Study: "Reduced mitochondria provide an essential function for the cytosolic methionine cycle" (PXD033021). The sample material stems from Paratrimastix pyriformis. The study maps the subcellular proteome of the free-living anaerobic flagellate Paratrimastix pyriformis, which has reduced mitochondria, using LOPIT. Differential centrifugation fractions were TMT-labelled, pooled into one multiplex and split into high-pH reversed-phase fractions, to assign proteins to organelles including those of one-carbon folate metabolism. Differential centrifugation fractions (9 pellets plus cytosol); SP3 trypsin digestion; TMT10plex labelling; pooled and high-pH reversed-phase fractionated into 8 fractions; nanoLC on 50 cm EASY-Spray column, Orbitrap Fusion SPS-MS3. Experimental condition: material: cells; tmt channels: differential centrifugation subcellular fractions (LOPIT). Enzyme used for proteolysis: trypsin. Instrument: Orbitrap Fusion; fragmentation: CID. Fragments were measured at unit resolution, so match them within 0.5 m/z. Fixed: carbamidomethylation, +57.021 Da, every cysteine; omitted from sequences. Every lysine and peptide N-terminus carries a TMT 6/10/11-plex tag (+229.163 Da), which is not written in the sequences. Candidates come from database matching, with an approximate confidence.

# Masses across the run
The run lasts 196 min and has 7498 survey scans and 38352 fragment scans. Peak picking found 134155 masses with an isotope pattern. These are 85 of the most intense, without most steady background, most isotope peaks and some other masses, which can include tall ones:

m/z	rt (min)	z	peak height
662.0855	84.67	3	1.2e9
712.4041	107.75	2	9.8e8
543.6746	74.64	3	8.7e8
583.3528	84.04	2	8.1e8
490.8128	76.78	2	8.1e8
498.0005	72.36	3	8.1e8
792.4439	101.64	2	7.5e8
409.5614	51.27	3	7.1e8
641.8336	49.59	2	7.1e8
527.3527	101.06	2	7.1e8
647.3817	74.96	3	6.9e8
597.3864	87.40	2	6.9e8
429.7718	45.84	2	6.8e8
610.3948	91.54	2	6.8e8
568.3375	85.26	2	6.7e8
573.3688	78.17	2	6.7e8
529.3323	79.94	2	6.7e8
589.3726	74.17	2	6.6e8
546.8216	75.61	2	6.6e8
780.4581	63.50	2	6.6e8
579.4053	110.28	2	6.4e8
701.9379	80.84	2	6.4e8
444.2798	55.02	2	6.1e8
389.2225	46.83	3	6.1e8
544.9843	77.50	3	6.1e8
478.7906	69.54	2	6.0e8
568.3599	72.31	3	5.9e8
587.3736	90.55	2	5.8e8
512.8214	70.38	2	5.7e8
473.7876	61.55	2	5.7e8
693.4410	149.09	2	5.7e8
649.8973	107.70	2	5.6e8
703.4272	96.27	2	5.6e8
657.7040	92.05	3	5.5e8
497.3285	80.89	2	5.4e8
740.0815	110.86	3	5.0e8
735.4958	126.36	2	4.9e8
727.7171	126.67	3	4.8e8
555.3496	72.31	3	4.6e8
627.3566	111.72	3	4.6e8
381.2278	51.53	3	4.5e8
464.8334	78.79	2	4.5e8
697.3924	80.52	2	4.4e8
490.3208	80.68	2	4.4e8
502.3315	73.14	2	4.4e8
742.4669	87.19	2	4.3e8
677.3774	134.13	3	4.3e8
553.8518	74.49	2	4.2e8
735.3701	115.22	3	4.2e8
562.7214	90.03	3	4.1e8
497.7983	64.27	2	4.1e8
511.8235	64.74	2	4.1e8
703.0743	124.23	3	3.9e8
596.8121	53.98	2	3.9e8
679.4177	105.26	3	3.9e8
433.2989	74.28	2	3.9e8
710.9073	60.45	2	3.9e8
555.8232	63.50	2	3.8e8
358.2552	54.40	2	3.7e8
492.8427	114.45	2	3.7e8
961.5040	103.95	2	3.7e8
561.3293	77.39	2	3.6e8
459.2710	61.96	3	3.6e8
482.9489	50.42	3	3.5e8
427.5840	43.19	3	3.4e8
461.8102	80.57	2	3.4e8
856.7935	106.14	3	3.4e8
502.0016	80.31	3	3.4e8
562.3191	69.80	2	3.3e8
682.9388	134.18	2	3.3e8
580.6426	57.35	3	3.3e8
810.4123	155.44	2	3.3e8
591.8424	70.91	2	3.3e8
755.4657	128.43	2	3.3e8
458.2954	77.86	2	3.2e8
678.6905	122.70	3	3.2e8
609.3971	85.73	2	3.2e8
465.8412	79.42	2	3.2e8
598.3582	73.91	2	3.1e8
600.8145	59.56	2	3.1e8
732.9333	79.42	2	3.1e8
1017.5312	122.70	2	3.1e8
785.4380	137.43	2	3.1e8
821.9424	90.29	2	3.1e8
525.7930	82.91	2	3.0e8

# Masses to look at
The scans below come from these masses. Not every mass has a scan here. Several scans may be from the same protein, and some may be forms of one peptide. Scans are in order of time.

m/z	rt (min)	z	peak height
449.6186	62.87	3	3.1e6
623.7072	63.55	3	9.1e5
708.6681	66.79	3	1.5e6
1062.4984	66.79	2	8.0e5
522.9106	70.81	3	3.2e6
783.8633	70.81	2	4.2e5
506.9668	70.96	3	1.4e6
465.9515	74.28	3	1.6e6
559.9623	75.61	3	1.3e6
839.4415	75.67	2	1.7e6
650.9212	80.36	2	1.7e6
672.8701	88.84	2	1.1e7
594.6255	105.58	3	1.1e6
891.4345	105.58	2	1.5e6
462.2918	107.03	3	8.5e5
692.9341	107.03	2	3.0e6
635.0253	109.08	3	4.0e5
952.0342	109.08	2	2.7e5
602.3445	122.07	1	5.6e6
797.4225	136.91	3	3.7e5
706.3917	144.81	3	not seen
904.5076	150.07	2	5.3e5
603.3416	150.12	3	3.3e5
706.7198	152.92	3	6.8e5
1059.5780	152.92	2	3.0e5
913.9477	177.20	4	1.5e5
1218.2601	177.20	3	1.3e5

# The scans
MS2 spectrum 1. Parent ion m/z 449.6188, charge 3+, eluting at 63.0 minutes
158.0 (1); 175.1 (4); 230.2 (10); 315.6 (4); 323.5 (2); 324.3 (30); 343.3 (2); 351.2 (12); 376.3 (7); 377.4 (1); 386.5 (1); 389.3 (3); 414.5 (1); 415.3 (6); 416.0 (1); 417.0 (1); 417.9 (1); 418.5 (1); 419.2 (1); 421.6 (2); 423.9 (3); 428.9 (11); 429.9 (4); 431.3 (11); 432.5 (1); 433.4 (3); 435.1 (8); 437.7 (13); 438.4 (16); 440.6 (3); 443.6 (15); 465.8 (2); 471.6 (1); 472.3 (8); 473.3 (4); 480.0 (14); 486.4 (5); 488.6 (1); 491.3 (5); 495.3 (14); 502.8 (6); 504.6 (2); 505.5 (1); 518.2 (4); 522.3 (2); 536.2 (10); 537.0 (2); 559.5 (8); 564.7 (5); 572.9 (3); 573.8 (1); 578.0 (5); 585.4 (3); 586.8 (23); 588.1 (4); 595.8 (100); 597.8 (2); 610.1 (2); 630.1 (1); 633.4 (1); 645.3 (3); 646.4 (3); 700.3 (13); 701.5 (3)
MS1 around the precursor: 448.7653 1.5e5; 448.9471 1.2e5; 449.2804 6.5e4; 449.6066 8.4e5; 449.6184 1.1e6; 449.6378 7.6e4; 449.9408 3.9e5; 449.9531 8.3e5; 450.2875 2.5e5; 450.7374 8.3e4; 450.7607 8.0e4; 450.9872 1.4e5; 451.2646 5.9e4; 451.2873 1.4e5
Interpretation: IKEELTR, 70% / LKEETLR, 25%
Protein: ABC transporter F family member 1 (PAPYR_3329, A0ABQ8UQK7), if the peptide is right
Marked peaks (top candidate): {"y5++": 324.3, "b6++": 586.8, "p-H2O+++": 443.6, "b4++": 480.0, "b2": 700.3, "b2++": 351.2, "b5++": 536.2, "y6++": 502.8, "y1": 175.1, "y4": 518.2, "b2 iso1": 701.5, "y3": 389.3, "b1": 343.3}

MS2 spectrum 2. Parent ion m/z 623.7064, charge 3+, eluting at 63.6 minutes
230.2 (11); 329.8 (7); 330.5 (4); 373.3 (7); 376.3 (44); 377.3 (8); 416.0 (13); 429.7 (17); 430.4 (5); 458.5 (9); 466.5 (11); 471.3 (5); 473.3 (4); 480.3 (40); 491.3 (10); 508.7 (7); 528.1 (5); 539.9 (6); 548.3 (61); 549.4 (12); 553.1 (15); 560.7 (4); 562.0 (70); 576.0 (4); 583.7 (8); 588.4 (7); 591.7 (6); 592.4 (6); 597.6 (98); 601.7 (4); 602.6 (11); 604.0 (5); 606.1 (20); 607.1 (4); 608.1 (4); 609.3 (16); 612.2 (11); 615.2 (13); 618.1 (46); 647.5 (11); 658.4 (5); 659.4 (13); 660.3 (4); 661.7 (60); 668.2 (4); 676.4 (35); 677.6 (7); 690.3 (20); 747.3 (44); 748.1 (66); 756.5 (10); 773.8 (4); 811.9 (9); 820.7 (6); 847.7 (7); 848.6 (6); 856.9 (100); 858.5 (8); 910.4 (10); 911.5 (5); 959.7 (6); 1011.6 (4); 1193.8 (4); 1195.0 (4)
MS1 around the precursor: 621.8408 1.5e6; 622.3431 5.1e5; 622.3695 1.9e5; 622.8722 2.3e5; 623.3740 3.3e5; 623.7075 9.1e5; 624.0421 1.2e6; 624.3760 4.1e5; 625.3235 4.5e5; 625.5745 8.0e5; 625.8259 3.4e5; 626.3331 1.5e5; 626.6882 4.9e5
Interpretation: KGTLTYAQGDK, 99%
Protein: Phosphatidylinositol-4-phosphate 5-kinase (PAPYR_9954, A0ABQ8U762)
Marked peaks: {"b7++": 597.6, "b6++": 562.0, "y3": 548.3, "b8++": 661.7, "p-H2O+++": 618.1, "y1": 376.3, "y5 or b10++": 747.3, "b5++": 480.3, "y4": 676.4, "b9++": 690.3, "b4++": 429.7, "b6-H2O++": 553.1, "y4-NH3": 659.4, "y3 iso1": 549.4, "y2": 491.3, "y6": 910.4, "y1 iso1": 377.3, "b4": 858.5, "b3++": 373.3, "b7-H2O++": 588.4, "b5": 959.7, "b5-H2O++": 471.3, "y6 iso1": 911.5, "y4-H2O": 658.4, "y2-H2O": 473.3, "y4-NH3 iso1": 660.3, "y7": 1011.6, "b7": 1193.8}

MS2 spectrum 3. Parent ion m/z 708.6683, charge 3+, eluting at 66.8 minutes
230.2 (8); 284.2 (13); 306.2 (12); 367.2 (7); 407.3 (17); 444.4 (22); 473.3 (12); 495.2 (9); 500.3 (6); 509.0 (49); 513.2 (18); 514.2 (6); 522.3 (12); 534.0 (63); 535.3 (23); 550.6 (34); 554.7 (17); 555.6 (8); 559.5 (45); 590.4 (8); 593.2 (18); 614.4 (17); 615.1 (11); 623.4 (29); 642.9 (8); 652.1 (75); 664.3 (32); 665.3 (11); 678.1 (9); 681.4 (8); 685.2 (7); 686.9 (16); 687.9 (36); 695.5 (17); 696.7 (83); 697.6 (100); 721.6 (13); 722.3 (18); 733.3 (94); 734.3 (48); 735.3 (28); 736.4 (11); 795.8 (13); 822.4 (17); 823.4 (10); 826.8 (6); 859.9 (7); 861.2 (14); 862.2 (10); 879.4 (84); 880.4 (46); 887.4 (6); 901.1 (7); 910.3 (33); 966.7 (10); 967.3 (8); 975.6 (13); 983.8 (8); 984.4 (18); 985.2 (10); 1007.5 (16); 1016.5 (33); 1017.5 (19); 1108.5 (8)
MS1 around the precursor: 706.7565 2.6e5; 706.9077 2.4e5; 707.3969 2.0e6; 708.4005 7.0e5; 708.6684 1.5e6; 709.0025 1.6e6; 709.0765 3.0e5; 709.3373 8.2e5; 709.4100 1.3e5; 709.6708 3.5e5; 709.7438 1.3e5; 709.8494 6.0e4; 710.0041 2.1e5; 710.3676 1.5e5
Interpretation: EYPNPGETQGSAEQTMR, 99%
Protein: ABC transporter F family member 1 (PAPYR_3329, A0ABQ8UQK7)
Marked peaks: {"b4": 733.3, "y8": 879.4, "y13++": 696.7, "b10++": 652.1, "b4 iso1": 734.3, "y8 iso1": 880.4, "b8++": 559.5, "b7": 1016.5, "b15++": 910.3, "y5": 664.3, "b9++": 623.4, "y6": 735.3, "y4": 535.3, "b7 iso1": 1017.5, "b9-H2O++": 614.4, "y7": 822.4, "y3": 407.3, "b11++": 695.5, "y10++": 554.7, "y9": 1007.5, "b13++": 795.8, "b16++": 975.6, "b2": 522.3, "y2": 306.2, "y6 iso1": 736.4, "y5 iso1": 665.3, "y7 iso1": 823.4, "b16-H2O++": 966.7, "y9-H2O++": 495.2, "y10": 1108.5, "b10-H2O++": 642.9, "b4++": 367.2, "b15-H2O++": 901.1, "b14++": 859.9, "b6": 887.4}

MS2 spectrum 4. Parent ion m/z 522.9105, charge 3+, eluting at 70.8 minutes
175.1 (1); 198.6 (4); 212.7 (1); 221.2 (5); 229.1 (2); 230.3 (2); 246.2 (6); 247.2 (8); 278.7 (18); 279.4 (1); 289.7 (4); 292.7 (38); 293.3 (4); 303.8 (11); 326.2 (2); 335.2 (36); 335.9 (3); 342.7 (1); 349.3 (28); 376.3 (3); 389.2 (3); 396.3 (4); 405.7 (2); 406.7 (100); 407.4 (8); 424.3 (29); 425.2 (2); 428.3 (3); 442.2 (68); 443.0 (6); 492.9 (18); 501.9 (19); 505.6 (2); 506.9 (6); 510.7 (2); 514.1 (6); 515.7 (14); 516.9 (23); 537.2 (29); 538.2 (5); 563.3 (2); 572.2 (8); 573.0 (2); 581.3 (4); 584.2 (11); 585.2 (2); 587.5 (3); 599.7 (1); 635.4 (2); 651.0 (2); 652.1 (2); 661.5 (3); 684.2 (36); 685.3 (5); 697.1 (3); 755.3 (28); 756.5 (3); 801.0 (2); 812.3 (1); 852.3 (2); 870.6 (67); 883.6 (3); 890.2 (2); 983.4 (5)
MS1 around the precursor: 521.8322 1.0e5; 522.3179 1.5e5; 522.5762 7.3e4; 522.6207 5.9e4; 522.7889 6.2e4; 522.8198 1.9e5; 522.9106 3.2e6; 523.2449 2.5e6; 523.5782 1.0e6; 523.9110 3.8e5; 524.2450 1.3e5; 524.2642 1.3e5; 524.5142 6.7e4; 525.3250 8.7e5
Interpretation: GHCIDAFMCAR, 99%
Protein: Protein transport protein SEC23 (PAPYR_9636, A0ABQ8UF08)
Marked peaks: {"b5++": 406.7, "b6++": 442.2, "y7": 870.6, "b3++": 292.7, "y5": 684.2, "b2": 424.3, "y4": 537.2, "b4++": 349.3, "y6": 755.3, "p-H2O+++": 516.9, "b7++": 515.7, "b3": 584.2, "y9++ or b8-H2O++": 572.2, "y2": 246.2, "y5 iso1": 685.3, "y4 iso1": 538.2, "y8": 983.4, "a2": 396.3, "b8++": 581.3, "y3-NH3": 389.2, "b9++": 661.5, "b6": 883.6, "b2 iso1": 425.2, "b3 iso1": 585.2}

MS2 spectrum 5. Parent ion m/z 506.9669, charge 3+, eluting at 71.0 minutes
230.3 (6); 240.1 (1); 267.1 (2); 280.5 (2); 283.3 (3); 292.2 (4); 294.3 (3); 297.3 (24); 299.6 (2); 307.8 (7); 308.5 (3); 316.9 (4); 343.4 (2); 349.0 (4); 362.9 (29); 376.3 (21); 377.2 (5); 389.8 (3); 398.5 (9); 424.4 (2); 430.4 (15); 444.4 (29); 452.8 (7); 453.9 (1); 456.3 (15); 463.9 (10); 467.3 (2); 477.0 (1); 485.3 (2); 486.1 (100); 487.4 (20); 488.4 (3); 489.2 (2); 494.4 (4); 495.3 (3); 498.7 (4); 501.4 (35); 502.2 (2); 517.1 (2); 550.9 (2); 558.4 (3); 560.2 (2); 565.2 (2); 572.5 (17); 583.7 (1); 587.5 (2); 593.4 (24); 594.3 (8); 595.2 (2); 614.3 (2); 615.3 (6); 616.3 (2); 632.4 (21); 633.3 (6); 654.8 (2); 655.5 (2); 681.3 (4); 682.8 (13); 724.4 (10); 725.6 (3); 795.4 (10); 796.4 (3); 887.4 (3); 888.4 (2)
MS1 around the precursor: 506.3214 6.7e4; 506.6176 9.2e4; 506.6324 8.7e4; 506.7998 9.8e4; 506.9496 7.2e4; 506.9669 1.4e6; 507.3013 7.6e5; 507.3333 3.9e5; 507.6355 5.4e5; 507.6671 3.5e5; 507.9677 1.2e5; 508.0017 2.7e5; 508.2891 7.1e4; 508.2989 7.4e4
Interpretation: IIHMYQQK, 99%
Protein: ABC transporter F family member 1 (PAPYR_3329, A0ABQ8UQK7)
Marked peaks: {"b4++": 362.9, "b5++": 444.4, "b3++": 297.3, "b3": 593.4, "y1": 376.3, "y3": 632.4, "y2-NH3": 487.4, "b7++": 572.5, "b2": 456.3, "b4": 724.4, "y5++": 463.9, "y4": 795.4, "y4++": 398.5, "b3 iso1": 594.3, "y3 iso1": 633.3, "y1 iso1": 377.2, "b5": 887.4, "b4 iso1": 725.6, "y4 iso1": 796.4, "y2-NH3 iso1": 488.4, "b1": 343.4, "b5 iso1": 888.4}

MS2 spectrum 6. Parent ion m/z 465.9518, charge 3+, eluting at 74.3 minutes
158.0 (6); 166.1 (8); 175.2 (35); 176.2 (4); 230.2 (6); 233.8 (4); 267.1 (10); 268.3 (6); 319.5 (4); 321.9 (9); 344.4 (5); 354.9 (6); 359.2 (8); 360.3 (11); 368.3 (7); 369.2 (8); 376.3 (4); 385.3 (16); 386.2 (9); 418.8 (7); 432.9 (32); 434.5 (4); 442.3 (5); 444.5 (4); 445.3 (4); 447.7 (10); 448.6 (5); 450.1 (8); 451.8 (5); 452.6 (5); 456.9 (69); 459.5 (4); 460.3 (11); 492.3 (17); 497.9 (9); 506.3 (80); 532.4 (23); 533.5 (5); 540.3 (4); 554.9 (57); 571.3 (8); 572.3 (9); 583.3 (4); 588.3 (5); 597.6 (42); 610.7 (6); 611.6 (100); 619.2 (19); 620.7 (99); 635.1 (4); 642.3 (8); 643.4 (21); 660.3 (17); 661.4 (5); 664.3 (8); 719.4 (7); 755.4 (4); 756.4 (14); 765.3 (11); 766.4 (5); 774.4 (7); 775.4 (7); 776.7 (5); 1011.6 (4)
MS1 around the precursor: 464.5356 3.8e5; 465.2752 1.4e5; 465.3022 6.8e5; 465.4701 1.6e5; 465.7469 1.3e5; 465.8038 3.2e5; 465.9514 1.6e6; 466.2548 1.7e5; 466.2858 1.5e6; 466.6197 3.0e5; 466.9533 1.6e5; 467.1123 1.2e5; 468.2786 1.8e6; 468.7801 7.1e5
Interpretation: RPPGVQFPIR, 99%
Protein: ABC transporter F family member 1 (PAPYR_3329, A0ABQ8UQK7)
Marked peaks: {"b9++": 611.6, "b8++": 554.9, "y1": 175.2, "b6++": 432.9, "y4": 532.4, "y5-NH3": 643.4, "y5": 660.3, "y3": 385.3, "p-H2O+++": 460.3, "y1-NH3": 158.0, "y4 iso1": 533.5, "y5 iso1": 661.4, "b7": 1011.6}

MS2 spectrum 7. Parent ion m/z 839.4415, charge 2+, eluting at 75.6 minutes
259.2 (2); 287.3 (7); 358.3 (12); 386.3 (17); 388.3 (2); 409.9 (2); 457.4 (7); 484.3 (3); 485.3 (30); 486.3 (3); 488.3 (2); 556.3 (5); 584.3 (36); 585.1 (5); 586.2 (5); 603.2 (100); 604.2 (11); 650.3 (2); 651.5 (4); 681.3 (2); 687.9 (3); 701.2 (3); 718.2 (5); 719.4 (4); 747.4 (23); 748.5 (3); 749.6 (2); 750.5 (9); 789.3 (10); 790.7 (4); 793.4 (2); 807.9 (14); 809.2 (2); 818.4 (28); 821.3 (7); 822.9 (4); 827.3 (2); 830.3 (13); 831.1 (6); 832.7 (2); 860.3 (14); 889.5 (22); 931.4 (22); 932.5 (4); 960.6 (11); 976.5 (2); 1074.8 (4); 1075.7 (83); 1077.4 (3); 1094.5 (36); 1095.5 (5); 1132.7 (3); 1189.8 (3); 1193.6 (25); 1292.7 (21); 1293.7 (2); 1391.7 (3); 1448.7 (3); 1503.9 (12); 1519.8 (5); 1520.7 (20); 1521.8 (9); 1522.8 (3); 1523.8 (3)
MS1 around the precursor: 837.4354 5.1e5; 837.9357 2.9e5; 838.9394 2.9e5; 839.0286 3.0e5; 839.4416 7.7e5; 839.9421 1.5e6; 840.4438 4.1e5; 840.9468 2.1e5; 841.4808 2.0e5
Interpretation: GVVVYAAADGGNAER, 99%
Protein: Phosphatidylinositol-4-phosphate 5-kinase (PAPYR_9954, A0ABQ8U762)
Marked peaks: {"y6": 603.2, "b9": 1075.7, "y11": 1094.5, "b4": 584.3, "b3": 485.3, "b6": 818.4, "y12": 1193.6, "b5": 747.4, "y10": 931.4, "b7": 889.5, "y13": 1292.7, "b2": 386.3, "y9": 860.3, "p-H2O++": 830.3, "b14": 1503.9, "a2": 358.3, "y6 iso1": 604.2, "b8": 960.6, "y8": 789.3, "b1": 287.3, "a3": 457.4, "a4": 556.3, "b4 iso1": 585.1, "y11 iso1": 1095.5, "y7": 718.2, "y11-NH3": 1077.4, "y14": 1391.7, "b5 iso1": 748.5, "b11": 1189.8, "y7-NH3": 701.2, "b10": 1132.7, "b3 iso1": 486.3, "y13 iso1": 1293.7, "a1": 259.2}

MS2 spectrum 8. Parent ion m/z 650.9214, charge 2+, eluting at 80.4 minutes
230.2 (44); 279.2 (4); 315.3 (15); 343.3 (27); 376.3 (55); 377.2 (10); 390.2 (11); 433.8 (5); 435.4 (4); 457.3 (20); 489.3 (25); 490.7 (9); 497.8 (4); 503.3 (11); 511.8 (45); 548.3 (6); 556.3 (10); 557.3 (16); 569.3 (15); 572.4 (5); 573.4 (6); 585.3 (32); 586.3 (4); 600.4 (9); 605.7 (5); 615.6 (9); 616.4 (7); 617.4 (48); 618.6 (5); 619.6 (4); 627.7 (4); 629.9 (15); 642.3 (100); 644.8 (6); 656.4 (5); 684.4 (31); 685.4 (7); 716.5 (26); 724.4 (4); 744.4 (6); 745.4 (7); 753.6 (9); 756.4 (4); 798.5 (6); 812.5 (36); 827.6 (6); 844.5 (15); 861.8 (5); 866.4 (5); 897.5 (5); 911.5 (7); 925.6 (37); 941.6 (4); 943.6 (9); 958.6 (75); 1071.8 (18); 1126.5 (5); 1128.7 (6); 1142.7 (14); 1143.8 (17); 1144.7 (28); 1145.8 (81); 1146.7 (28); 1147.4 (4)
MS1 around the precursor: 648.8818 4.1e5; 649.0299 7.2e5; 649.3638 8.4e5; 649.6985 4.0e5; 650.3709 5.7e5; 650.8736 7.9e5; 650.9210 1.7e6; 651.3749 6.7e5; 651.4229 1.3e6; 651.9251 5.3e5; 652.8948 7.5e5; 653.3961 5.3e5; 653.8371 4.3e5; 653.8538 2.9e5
Interpretation: INQVQIK, 99%
Protein: ABC transporter F family member 1 (PAPYR_3329, A0ABQ8UQK7)
Marked peaks: {"p-H2O++": 642.3, "y6": 958.6, "y1": 376.3, "y3": 617.4, "b6": 925.6, "b5": 812.5, "b3": 585.3, "b4": 684.4, "b1": 343.3, "y4": 716.5, "y2": 489.3, "b2": 457.3, "a3": 557.3, "a1": 315.3, "y5": 844.5, "y1 iso1": 377.2, "y3-NH3": 600.4, "b4 iso1": 685.4, "y5-NH3": 827.6, "y3 iso1": 618.6, "y6-NH3": 941.6, "b3 iso1": 586.3}

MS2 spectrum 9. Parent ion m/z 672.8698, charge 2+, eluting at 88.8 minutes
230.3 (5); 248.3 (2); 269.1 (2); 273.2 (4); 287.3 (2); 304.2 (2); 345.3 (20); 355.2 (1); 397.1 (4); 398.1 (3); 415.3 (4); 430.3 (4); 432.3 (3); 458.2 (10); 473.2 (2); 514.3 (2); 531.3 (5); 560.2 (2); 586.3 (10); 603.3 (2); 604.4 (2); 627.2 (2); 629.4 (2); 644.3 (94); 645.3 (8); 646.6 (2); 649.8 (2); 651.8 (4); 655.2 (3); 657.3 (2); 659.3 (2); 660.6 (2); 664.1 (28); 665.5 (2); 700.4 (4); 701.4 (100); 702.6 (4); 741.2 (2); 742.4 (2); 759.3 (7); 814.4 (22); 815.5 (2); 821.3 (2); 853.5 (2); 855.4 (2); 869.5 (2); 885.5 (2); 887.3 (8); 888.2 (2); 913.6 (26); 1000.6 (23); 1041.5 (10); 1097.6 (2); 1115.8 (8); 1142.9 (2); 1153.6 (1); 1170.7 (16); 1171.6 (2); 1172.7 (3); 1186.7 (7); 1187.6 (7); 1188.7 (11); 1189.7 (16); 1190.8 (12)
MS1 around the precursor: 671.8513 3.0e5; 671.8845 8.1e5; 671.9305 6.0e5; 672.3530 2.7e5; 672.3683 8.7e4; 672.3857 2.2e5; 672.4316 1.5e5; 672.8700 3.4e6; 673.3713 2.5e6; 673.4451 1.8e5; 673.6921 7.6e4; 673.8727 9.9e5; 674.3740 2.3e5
Interpretation: DIQDIVQER, 99%
Protein: Protein transport protein SEC23 (PAPYR_9636, A0ABQ8UF08)
Marked peaks: {"b4": 701.4, "y5": 644.3, "p-H2O++": 664.1, "b6": 913.6, "y8": 1000.6, "b5": 814.4, "b1": 345.3, "b8": 1170.7, "b3": 586.3, "b7": 1041.5, "b2": 458.2, "y7": 887.3, "y5 iso1": 645.3, "y6": 759.3, "y4": 531.3, "a2": 430.3, "y3-NH3": 415.3, "y3": 432.3, "b5 iso1": 815.5, "y7-H2O": 869.5, "y4-NH3": 514.3, "b8 iso1": 1171.6, "y7 iso1": 888.2}

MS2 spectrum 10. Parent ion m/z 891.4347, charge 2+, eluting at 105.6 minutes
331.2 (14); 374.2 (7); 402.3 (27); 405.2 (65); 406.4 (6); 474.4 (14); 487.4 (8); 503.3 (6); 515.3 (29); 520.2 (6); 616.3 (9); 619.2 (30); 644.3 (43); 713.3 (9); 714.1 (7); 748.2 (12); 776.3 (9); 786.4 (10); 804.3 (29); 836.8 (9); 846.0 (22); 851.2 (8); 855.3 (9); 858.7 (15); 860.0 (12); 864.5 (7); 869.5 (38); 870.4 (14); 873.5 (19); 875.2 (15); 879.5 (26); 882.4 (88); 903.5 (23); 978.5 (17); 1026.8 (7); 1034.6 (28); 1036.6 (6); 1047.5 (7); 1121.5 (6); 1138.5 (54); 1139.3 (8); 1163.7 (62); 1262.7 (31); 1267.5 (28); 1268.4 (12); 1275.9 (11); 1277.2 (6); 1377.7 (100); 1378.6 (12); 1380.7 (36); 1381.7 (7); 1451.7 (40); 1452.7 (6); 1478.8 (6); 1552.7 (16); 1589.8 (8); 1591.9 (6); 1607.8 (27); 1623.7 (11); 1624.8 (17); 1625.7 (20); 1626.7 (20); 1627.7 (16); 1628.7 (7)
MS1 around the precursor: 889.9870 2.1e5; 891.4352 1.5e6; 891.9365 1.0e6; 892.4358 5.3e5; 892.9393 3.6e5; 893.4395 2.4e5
Interpretation: TALECVMEVDTER, 99%
Protein: ABC transporter F family member 1 (PAPYR_3329, A0ABQ8UQK7)
Marked peaks: {"b10": 1377.7, "p-H2O++": 882.4, "y3": 405.2, "b8": 1163.7, "y9": 1138.5, "b4": 644.3, "y12": 1451.7, "y11": 1380.7, "b9": 1262.7, "y5": 619.2, "b3": 515.3, "b7": 1034.6, "y10": 1267.5, "b12": 1607.8, "b2": 402.3, "y7": 879.5, "b6": 903.5, "y8": 978.5, "b1": 331.2, "b10 iso1": 1378.6, "y10 iso1": 1268.4, "b5-H2O": 786.4, "a3": 487.4, "y9 iso1": 1139.3, "b12-H2O": 1589.8, "a2": 374.2, "y11 iso1": 1381.7, "y4-NH3": 503.3, "b11": 1478.8, "y12 iso1": 1452.7, "y4": 520.2, "y9-NH3": 1121.5}

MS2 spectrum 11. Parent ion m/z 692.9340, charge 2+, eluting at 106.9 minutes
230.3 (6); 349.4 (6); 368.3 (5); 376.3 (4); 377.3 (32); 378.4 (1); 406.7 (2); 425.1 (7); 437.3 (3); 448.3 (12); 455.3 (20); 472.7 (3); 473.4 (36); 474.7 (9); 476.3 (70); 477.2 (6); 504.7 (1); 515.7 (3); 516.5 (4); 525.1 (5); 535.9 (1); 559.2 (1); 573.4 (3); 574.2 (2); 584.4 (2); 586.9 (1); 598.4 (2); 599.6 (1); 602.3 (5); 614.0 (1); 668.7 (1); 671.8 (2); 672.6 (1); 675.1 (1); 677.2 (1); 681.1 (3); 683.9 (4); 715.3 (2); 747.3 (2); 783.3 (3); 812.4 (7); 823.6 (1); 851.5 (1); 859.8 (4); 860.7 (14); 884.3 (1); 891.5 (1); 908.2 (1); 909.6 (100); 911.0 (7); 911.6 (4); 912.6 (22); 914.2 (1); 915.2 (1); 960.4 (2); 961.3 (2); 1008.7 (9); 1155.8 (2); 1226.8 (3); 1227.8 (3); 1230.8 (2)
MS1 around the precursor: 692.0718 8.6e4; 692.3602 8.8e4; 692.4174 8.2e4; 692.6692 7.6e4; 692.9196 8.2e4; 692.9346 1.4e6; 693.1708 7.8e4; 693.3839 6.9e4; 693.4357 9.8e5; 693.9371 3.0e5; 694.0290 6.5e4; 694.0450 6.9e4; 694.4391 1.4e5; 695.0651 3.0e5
Interpretation: FVPPIEPK, 99%
Protein: UNC93-like protein MFSD11 (PAPYR_659, A0ABQ8UU54)
Marked peaks: {"y6": 909.6, "b2": 476.3, "y2": 473.4, "b1": 377.3, "b6": 912.6, "y6++ or y2-H2O": 455.3, "a2": 448.3, "y7": 1008.7, "y5": 812.4, "b2 iso1": 477.2, "y3": 602.3, "p-H2O++": 683.9, "y1": 376.3, "b3": 573.4, "y3-H2O": 584.4, "b1 iso1": 378.4}

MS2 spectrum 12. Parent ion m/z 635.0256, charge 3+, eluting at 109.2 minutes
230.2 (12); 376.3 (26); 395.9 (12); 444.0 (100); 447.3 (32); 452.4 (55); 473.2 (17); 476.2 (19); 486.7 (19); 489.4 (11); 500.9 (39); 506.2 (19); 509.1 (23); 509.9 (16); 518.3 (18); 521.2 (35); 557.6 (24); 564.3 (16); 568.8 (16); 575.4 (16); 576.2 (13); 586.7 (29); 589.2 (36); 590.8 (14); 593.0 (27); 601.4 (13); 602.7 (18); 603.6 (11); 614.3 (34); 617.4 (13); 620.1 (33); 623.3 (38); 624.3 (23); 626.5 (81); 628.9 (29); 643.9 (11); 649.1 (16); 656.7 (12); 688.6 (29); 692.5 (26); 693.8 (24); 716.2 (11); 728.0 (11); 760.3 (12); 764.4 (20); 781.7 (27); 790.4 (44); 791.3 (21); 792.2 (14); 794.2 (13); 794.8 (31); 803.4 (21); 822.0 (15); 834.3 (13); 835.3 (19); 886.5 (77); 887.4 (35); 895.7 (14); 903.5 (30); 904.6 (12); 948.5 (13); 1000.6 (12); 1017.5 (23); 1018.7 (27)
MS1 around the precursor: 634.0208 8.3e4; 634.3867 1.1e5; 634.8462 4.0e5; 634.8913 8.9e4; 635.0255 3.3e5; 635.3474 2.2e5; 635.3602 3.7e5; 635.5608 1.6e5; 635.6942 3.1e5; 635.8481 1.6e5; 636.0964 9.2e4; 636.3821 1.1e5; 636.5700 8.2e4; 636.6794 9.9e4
Interpretation: FVVSQLNPSLAQQSR, 99%
Protein: Protein transport protein SEC23 (PAPYR_9636, A0ABQ8UF08)
Marked peaks: {"y8++": 444.0, "y8": 886.5, "b6++": 452.4, "b5": 790.4, "y9++": 500.9, "y5": 589.2, "y8 iso1": 887.4, "b6": 903.5, "y10++ or b8++": 557.6, "b7": 1017.5, "b5 iso1": 791.3, "b2": 476.2, "y4": 518.3, "b3": 575.4, "b9++": 601.4, "b6 iso1": 904.6, "y9": 1000.6}

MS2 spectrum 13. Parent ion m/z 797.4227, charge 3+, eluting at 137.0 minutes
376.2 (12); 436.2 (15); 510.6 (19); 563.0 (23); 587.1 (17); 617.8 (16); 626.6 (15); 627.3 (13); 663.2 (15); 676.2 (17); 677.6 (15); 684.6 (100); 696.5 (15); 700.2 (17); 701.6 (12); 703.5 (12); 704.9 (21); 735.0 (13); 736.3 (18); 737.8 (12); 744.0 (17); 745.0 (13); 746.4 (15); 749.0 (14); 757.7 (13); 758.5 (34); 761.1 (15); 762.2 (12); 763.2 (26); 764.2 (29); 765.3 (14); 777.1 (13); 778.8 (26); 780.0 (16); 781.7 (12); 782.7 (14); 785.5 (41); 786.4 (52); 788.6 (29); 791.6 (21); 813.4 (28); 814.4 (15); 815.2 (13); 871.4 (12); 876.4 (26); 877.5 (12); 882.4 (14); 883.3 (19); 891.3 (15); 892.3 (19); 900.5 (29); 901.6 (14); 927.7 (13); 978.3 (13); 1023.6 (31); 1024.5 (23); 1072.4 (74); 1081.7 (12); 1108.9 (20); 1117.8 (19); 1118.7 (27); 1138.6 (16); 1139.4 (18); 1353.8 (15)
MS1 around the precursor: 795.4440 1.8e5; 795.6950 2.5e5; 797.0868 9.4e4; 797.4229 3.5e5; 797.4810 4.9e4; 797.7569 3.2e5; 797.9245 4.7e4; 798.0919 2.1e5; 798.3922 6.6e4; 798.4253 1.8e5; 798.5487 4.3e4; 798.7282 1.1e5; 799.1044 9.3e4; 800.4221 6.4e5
Interpretation: MLLLISHSQDFLNNVCTR, 99%
Protein: ABC transporter F family member 1 (PAPYR_3329, A0ABQ8UQK7)
Marked peaks: {"b10++": 684.6, "a5": 785.5, "y8": 1023.6, "b6": 900.5, "b5": 813.4, "y6": 763.2, "y7": 876.4, "b8++": 563.0, "y8 iso1": 1024.5, "p-H2O+++": 791.6, "b17++": 1108.9, "y9": 1138.6, "y11++ or y17+++": 677.6, "y3": 436.2, "b6-H2O": 882.4, "b11-H2O++": 749.0, "b6 iso1": 901.6, "b9++": 627.3, "b15++": 978.3, "y7 iso1": 877.5, "b13++": 871.4}

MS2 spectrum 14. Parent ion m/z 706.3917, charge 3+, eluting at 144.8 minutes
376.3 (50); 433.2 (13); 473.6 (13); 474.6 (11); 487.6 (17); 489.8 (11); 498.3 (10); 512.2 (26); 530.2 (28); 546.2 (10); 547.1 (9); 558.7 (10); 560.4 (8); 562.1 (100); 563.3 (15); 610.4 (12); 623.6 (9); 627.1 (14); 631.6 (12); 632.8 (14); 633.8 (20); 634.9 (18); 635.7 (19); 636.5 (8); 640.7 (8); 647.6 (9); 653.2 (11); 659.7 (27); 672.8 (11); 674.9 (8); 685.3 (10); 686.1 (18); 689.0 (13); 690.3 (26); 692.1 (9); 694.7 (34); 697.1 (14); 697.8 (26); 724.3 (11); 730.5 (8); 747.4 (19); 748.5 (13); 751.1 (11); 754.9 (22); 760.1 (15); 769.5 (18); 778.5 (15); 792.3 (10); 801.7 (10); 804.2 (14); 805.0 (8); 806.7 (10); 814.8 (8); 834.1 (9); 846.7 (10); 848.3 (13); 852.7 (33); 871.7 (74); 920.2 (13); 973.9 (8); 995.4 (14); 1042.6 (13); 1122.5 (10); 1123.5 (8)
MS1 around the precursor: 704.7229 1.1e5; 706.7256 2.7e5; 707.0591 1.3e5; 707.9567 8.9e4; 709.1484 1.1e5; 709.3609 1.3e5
Interpretation: LYFANGNIFTGQWK, 99%
Protein: Phosphatidylinositol-4-phosphate 5-kinase (PAPYR_9954, A0ABQ8U762)
Marked peaks: {"y2 or b8++": 562.1, "b13++": 871.7, "y1": 376.3, "y3": 690.3, "y4": 747.4, "b12++": 778.5, "y6": 995.4, "y5": 848.3, "b4": 724.3, "b3": 653.2, "b8": 1122.5, "b8 iso1": 1123.5}

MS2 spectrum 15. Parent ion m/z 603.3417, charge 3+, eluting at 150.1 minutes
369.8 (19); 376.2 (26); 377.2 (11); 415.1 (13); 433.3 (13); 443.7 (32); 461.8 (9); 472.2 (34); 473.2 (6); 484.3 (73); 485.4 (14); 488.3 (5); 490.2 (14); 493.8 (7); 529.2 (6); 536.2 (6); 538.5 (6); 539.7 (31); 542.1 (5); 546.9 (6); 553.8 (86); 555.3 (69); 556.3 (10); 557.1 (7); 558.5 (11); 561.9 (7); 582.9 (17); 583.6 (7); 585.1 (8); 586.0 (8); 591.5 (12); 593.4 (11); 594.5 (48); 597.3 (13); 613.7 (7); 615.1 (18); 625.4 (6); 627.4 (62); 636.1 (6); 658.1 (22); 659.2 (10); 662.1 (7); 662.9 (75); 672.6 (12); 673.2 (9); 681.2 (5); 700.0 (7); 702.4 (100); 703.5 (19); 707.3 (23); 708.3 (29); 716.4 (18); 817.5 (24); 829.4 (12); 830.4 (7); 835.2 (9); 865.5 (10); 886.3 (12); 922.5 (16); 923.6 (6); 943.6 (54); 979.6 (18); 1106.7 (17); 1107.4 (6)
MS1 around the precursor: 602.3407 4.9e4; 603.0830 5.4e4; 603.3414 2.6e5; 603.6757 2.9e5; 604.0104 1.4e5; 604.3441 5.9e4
Interpretation: GVLGCLGGYFAPLVR, 99%
Protein: UNC93-like protein MFSD11 (PAPYR_659, A0ABQ8UU54)
Marked peaks: {"y6": 702.4, "b9++": 553.8, "b11++": 662.9, "y4": 484.3, "y5": 555.3, "b8": 943.6, "b8++": 472.2, "b7++": 443.7, "b14++": 817.5, "y6 iso1": 703.5, "b5": 716.4, "y9": 979.6, "b9": 1106.7, "y8": 922.5, "y4 iso1": 485.4, "y9++": 490.2, "y7++": 433.3, "b6": 829.4, "y7": 865.5, "y8++": 461.8, "b6 iso1": 830.4, "y10++": 546.9, "y8 iso1": 923.6}

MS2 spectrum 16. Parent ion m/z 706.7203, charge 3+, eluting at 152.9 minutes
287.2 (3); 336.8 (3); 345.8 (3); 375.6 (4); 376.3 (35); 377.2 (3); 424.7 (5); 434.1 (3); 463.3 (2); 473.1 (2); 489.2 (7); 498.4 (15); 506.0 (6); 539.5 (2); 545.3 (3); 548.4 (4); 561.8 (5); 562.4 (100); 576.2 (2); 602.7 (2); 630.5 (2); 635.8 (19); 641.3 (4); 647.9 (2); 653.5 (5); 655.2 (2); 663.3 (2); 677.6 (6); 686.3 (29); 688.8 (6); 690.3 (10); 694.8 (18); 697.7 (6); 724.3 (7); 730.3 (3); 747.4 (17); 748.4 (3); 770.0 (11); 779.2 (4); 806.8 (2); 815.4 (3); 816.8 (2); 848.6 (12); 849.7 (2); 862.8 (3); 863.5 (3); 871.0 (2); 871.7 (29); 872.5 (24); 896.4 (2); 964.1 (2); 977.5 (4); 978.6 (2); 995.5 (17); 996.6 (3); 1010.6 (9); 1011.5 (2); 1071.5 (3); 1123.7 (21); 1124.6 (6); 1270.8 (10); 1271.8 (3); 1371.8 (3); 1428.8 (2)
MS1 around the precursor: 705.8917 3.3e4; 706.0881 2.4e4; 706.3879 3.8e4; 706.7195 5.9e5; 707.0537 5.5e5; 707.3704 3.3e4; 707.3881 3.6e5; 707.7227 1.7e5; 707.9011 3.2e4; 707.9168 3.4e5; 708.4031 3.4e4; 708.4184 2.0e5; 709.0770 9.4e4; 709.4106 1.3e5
Against scan 14, this peptide measures about 0.99 Da heavier. Shared peaks include scan 14's b3, b13++, y1, y3, y4, y5 and y6.
Interpretation: LYFAN[Deamidated]GNIFTGQWK, 90% / LYFANGN[Deamidated]IFTGQWK, 5%
Protein: Phosphatidylinositol-4-phosphate 5-kinase (PAPYR_9954, A0ABQ8U762)
Marked peaks (top candidate): {"y2 or b8++": 562.4, "y1": 376.3, "b10++": 686.3, "b13++": 871.7, "b8": 1123.7, "b9++": 635.8, "y4": 747.4, "y6": 995.5, "y6++": 498.4, "y5": 848.6, "b12-H2O++": 770.0, "y3": 690.3, "b9": 1270.8, "b7": 1010.6, "b8 iso1": 1124.6, "y5++": 424.7, "b3": 653.5, "b12++": 779.2, "y6-H2O": 977.5, "y4-NH3": 730.3, "y6 iso1": 996.6, "y4 iso1": 748.4, "b9 iso1": 1271.8, "y2-NH3": 545.3, "b10": 1371.8, "y1 iso1": 377.2, "y3++": 345.8, "b7 iso1": 1011.5, "b11": 1428.8, "y5 iso1": 849.7, "y6-H2O iso1": 978.6, "b6": 896.4}

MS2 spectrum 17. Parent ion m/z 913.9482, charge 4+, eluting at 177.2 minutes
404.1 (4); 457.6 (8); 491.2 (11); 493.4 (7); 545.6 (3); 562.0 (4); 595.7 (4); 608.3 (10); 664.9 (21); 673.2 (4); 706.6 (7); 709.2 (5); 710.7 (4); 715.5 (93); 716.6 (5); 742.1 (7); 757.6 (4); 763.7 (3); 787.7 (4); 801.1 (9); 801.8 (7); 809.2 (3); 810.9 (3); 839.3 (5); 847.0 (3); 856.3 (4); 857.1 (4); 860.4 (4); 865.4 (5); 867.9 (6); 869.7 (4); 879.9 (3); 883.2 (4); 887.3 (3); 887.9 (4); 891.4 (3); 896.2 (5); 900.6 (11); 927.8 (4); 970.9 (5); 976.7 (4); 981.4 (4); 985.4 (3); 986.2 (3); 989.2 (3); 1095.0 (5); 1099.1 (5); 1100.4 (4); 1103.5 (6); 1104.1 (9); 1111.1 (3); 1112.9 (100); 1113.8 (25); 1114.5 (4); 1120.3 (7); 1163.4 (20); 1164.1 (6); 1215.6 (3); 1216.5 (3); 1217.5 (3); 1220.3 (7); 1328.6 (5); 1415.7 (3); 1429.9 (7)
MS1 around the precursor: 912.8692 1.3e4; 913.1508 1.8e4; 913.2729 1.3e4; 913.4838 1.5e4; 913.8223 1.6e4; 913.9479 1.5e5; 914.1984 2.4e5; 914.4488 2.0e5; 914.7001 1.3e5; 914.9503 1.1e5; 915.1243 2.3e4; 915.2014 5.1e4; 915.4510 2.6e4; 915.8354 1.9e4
Interpretation: DSLQQIADDLTPDADPSLLAQCAEFFASTQR, 99%
Protein: Intraflagellar transport particle protein (PAPYR_13509, A0ABQ8U097)
Marked peaks: {"y20++": 1112.9, "b11++": 715.5, "b10++": 664.9, "y21++": 1163.4, "y4": 491.2, "b9++": 608.3, "b11": 1429.9, "b10": 1328.6, "y10": 1216.5, "y12": 1415.7, "y10 iso1": 1217.5, "b9": 1215.6}

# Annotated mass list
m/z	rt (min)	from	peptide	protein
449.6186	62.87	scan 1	IKEELTR (uncertain)	ABC transporter F family member 1 (A0ABQ8UQK7), if the peptide is right
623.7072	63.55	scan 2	KGTLTYAQGDK	Phosphatidylinositol-4-phosphate 5-kinase (A0ABQ8U762)
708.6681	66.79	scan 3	EYPNPGETQGSAEQTMR	ABC transporter F family member 1 (A0ABQ8UQK7)
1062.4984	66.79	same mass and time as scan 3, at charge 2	EYPNPGETQGSAEQTMR	ABC transporter F family member 1 (A0ABQ8UQK7)
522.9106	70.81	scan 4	GHCIDAFMCAR	Protein transport protein SEC23 (A0ABQ8UF08)
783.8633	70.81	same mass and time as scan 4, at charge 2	GHCIDAFMCAR	Protein transport protein SEC23 (A0ABQ8UF08)
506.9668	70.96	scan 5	IIHMYQQK	ABC transporter F family member 1 (A0ABQ8UQK7)
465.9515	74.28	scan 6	RPPGVQFPIR	ABC transporter F family member 1 (A0ABQ8UQK7)
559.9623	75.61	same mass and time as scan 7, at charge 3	GVVVYAAADGGNAER	Phosphatidylinositol-4-phosphate 5-kinase (A0ABQ8U762)
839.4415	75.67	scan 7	GVVVYAAADGGNAER	Phosphatidylinositol-4-phosphate 5-kinase (A0ABQ8U762)
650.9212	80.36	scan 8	INQVQIK	ABC transporter F family member 1 (A0ABQ8UQK7)
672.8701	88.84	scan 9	DIQDIVQER	Protein transport protein SEC23 (A0ABQ8UF08)
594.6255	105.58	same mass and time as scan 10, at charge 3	TALECVMEVDTER	ABC transporter F family member 1 (A0ABQ8UQK7)
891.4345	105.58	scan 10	TALECVMEVDTER	ABC transporter F family member 1 (A0ABQ8UQK7)
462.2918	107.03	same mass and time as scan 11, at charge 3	FVPPIEPK	UNC93-like protein MFSD11 (A0ABQ8UU54)
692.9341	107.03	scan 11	FVPPIEPK	UNC93-like protein MFSD11 (A0ABQ8UU54)
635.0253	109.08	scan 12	FVVSQLNPSLAQQSR	Protein transport protein SEC23 (A0ABQ8UF08)
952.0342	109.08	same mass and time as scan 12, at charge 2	FVVSQLNPSLAQQSR	Protein transport protein SEC23 (A0ABQ8UF08)
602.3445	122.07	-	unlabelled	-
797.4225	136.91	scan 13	MLLLISHSQDFLNNVCTR	ABC transporter F family member 1 (A0ABQ8UQK7)
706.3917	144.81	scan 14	LYFANGNIFTGQWK	Phosphatidylinositol-4-phosphate 5-kinase (A0ABQ8U762)
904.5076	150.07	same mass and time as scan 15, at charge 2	GVLGCLGGYFAPLVR	UNC93-like protein MFSD11 (A0ABQ8UU54)
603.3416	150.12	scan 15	GVLGCLGGYFAPLVR	UNC93-like protein MFSD11 (A0ABQ8UU54)
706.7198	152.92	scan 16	LYFAN[Deamidated]GNIFTGQWK (site uncertain)	Phosphatidylinositol-4-phosphate 5-kinase (A0ABQ8U762)
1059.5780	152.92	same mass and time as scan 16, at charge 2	LYFAN[Deamidated]GNIFTGQWK (site uncertain)	Phosphatidylinositol-4-phosphate 5-kinase (A0ABQ8U762)
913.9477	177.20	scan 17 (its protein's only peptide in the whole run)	DSLQQIADDLTPDADPSLLAQCAEFFASTQR	Intraflagellar transport particle protein (A0ABQ8U097) (rests on one peptide)
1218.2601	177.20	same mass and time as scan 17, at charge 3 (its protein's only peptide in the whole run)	DSLQQIADDLTPDADPSLLAQCAEFFASTQR	Intraflagellar transport particle protein (A0ABQ8U097) (rests on one peptide)

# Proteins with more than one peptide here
- Scans 2, 7, 14 and 16: 3 peptides of Phosphatidylinositol-4-phosphate 5-kinase (PAPYR_9954, A0ABQ8U762). These scans cover residues 131-145, 227-237 and 327-340 of its 953 residues.
- Scans 3, 5, 6, 8, 10 and 13: 6 peptides of ABC transporter F family member 1 (PAPYR_3329, A0ABQ8UQK7). These scans cover residues 672-678, 816-825, 1160-1172, 1350-1375 and 1607-1623 of its 1714 residues. Scan 1 may belong here too.
- Scans 4, 9 and 12: 3 peptides of Protein transport protein SEC23 (PAPYR_9636, A0ABQ8UF08). These scans cover residues 275-285, 623-631 and 649-663 of its 697 residues.
- Scans 11 and 15: 2 peptides of UNC93-like protein MFSD11 (PAPYR_659, A0ABQ8UU54). These scans cover residues 193-200 and 214-228 of its 456 residues.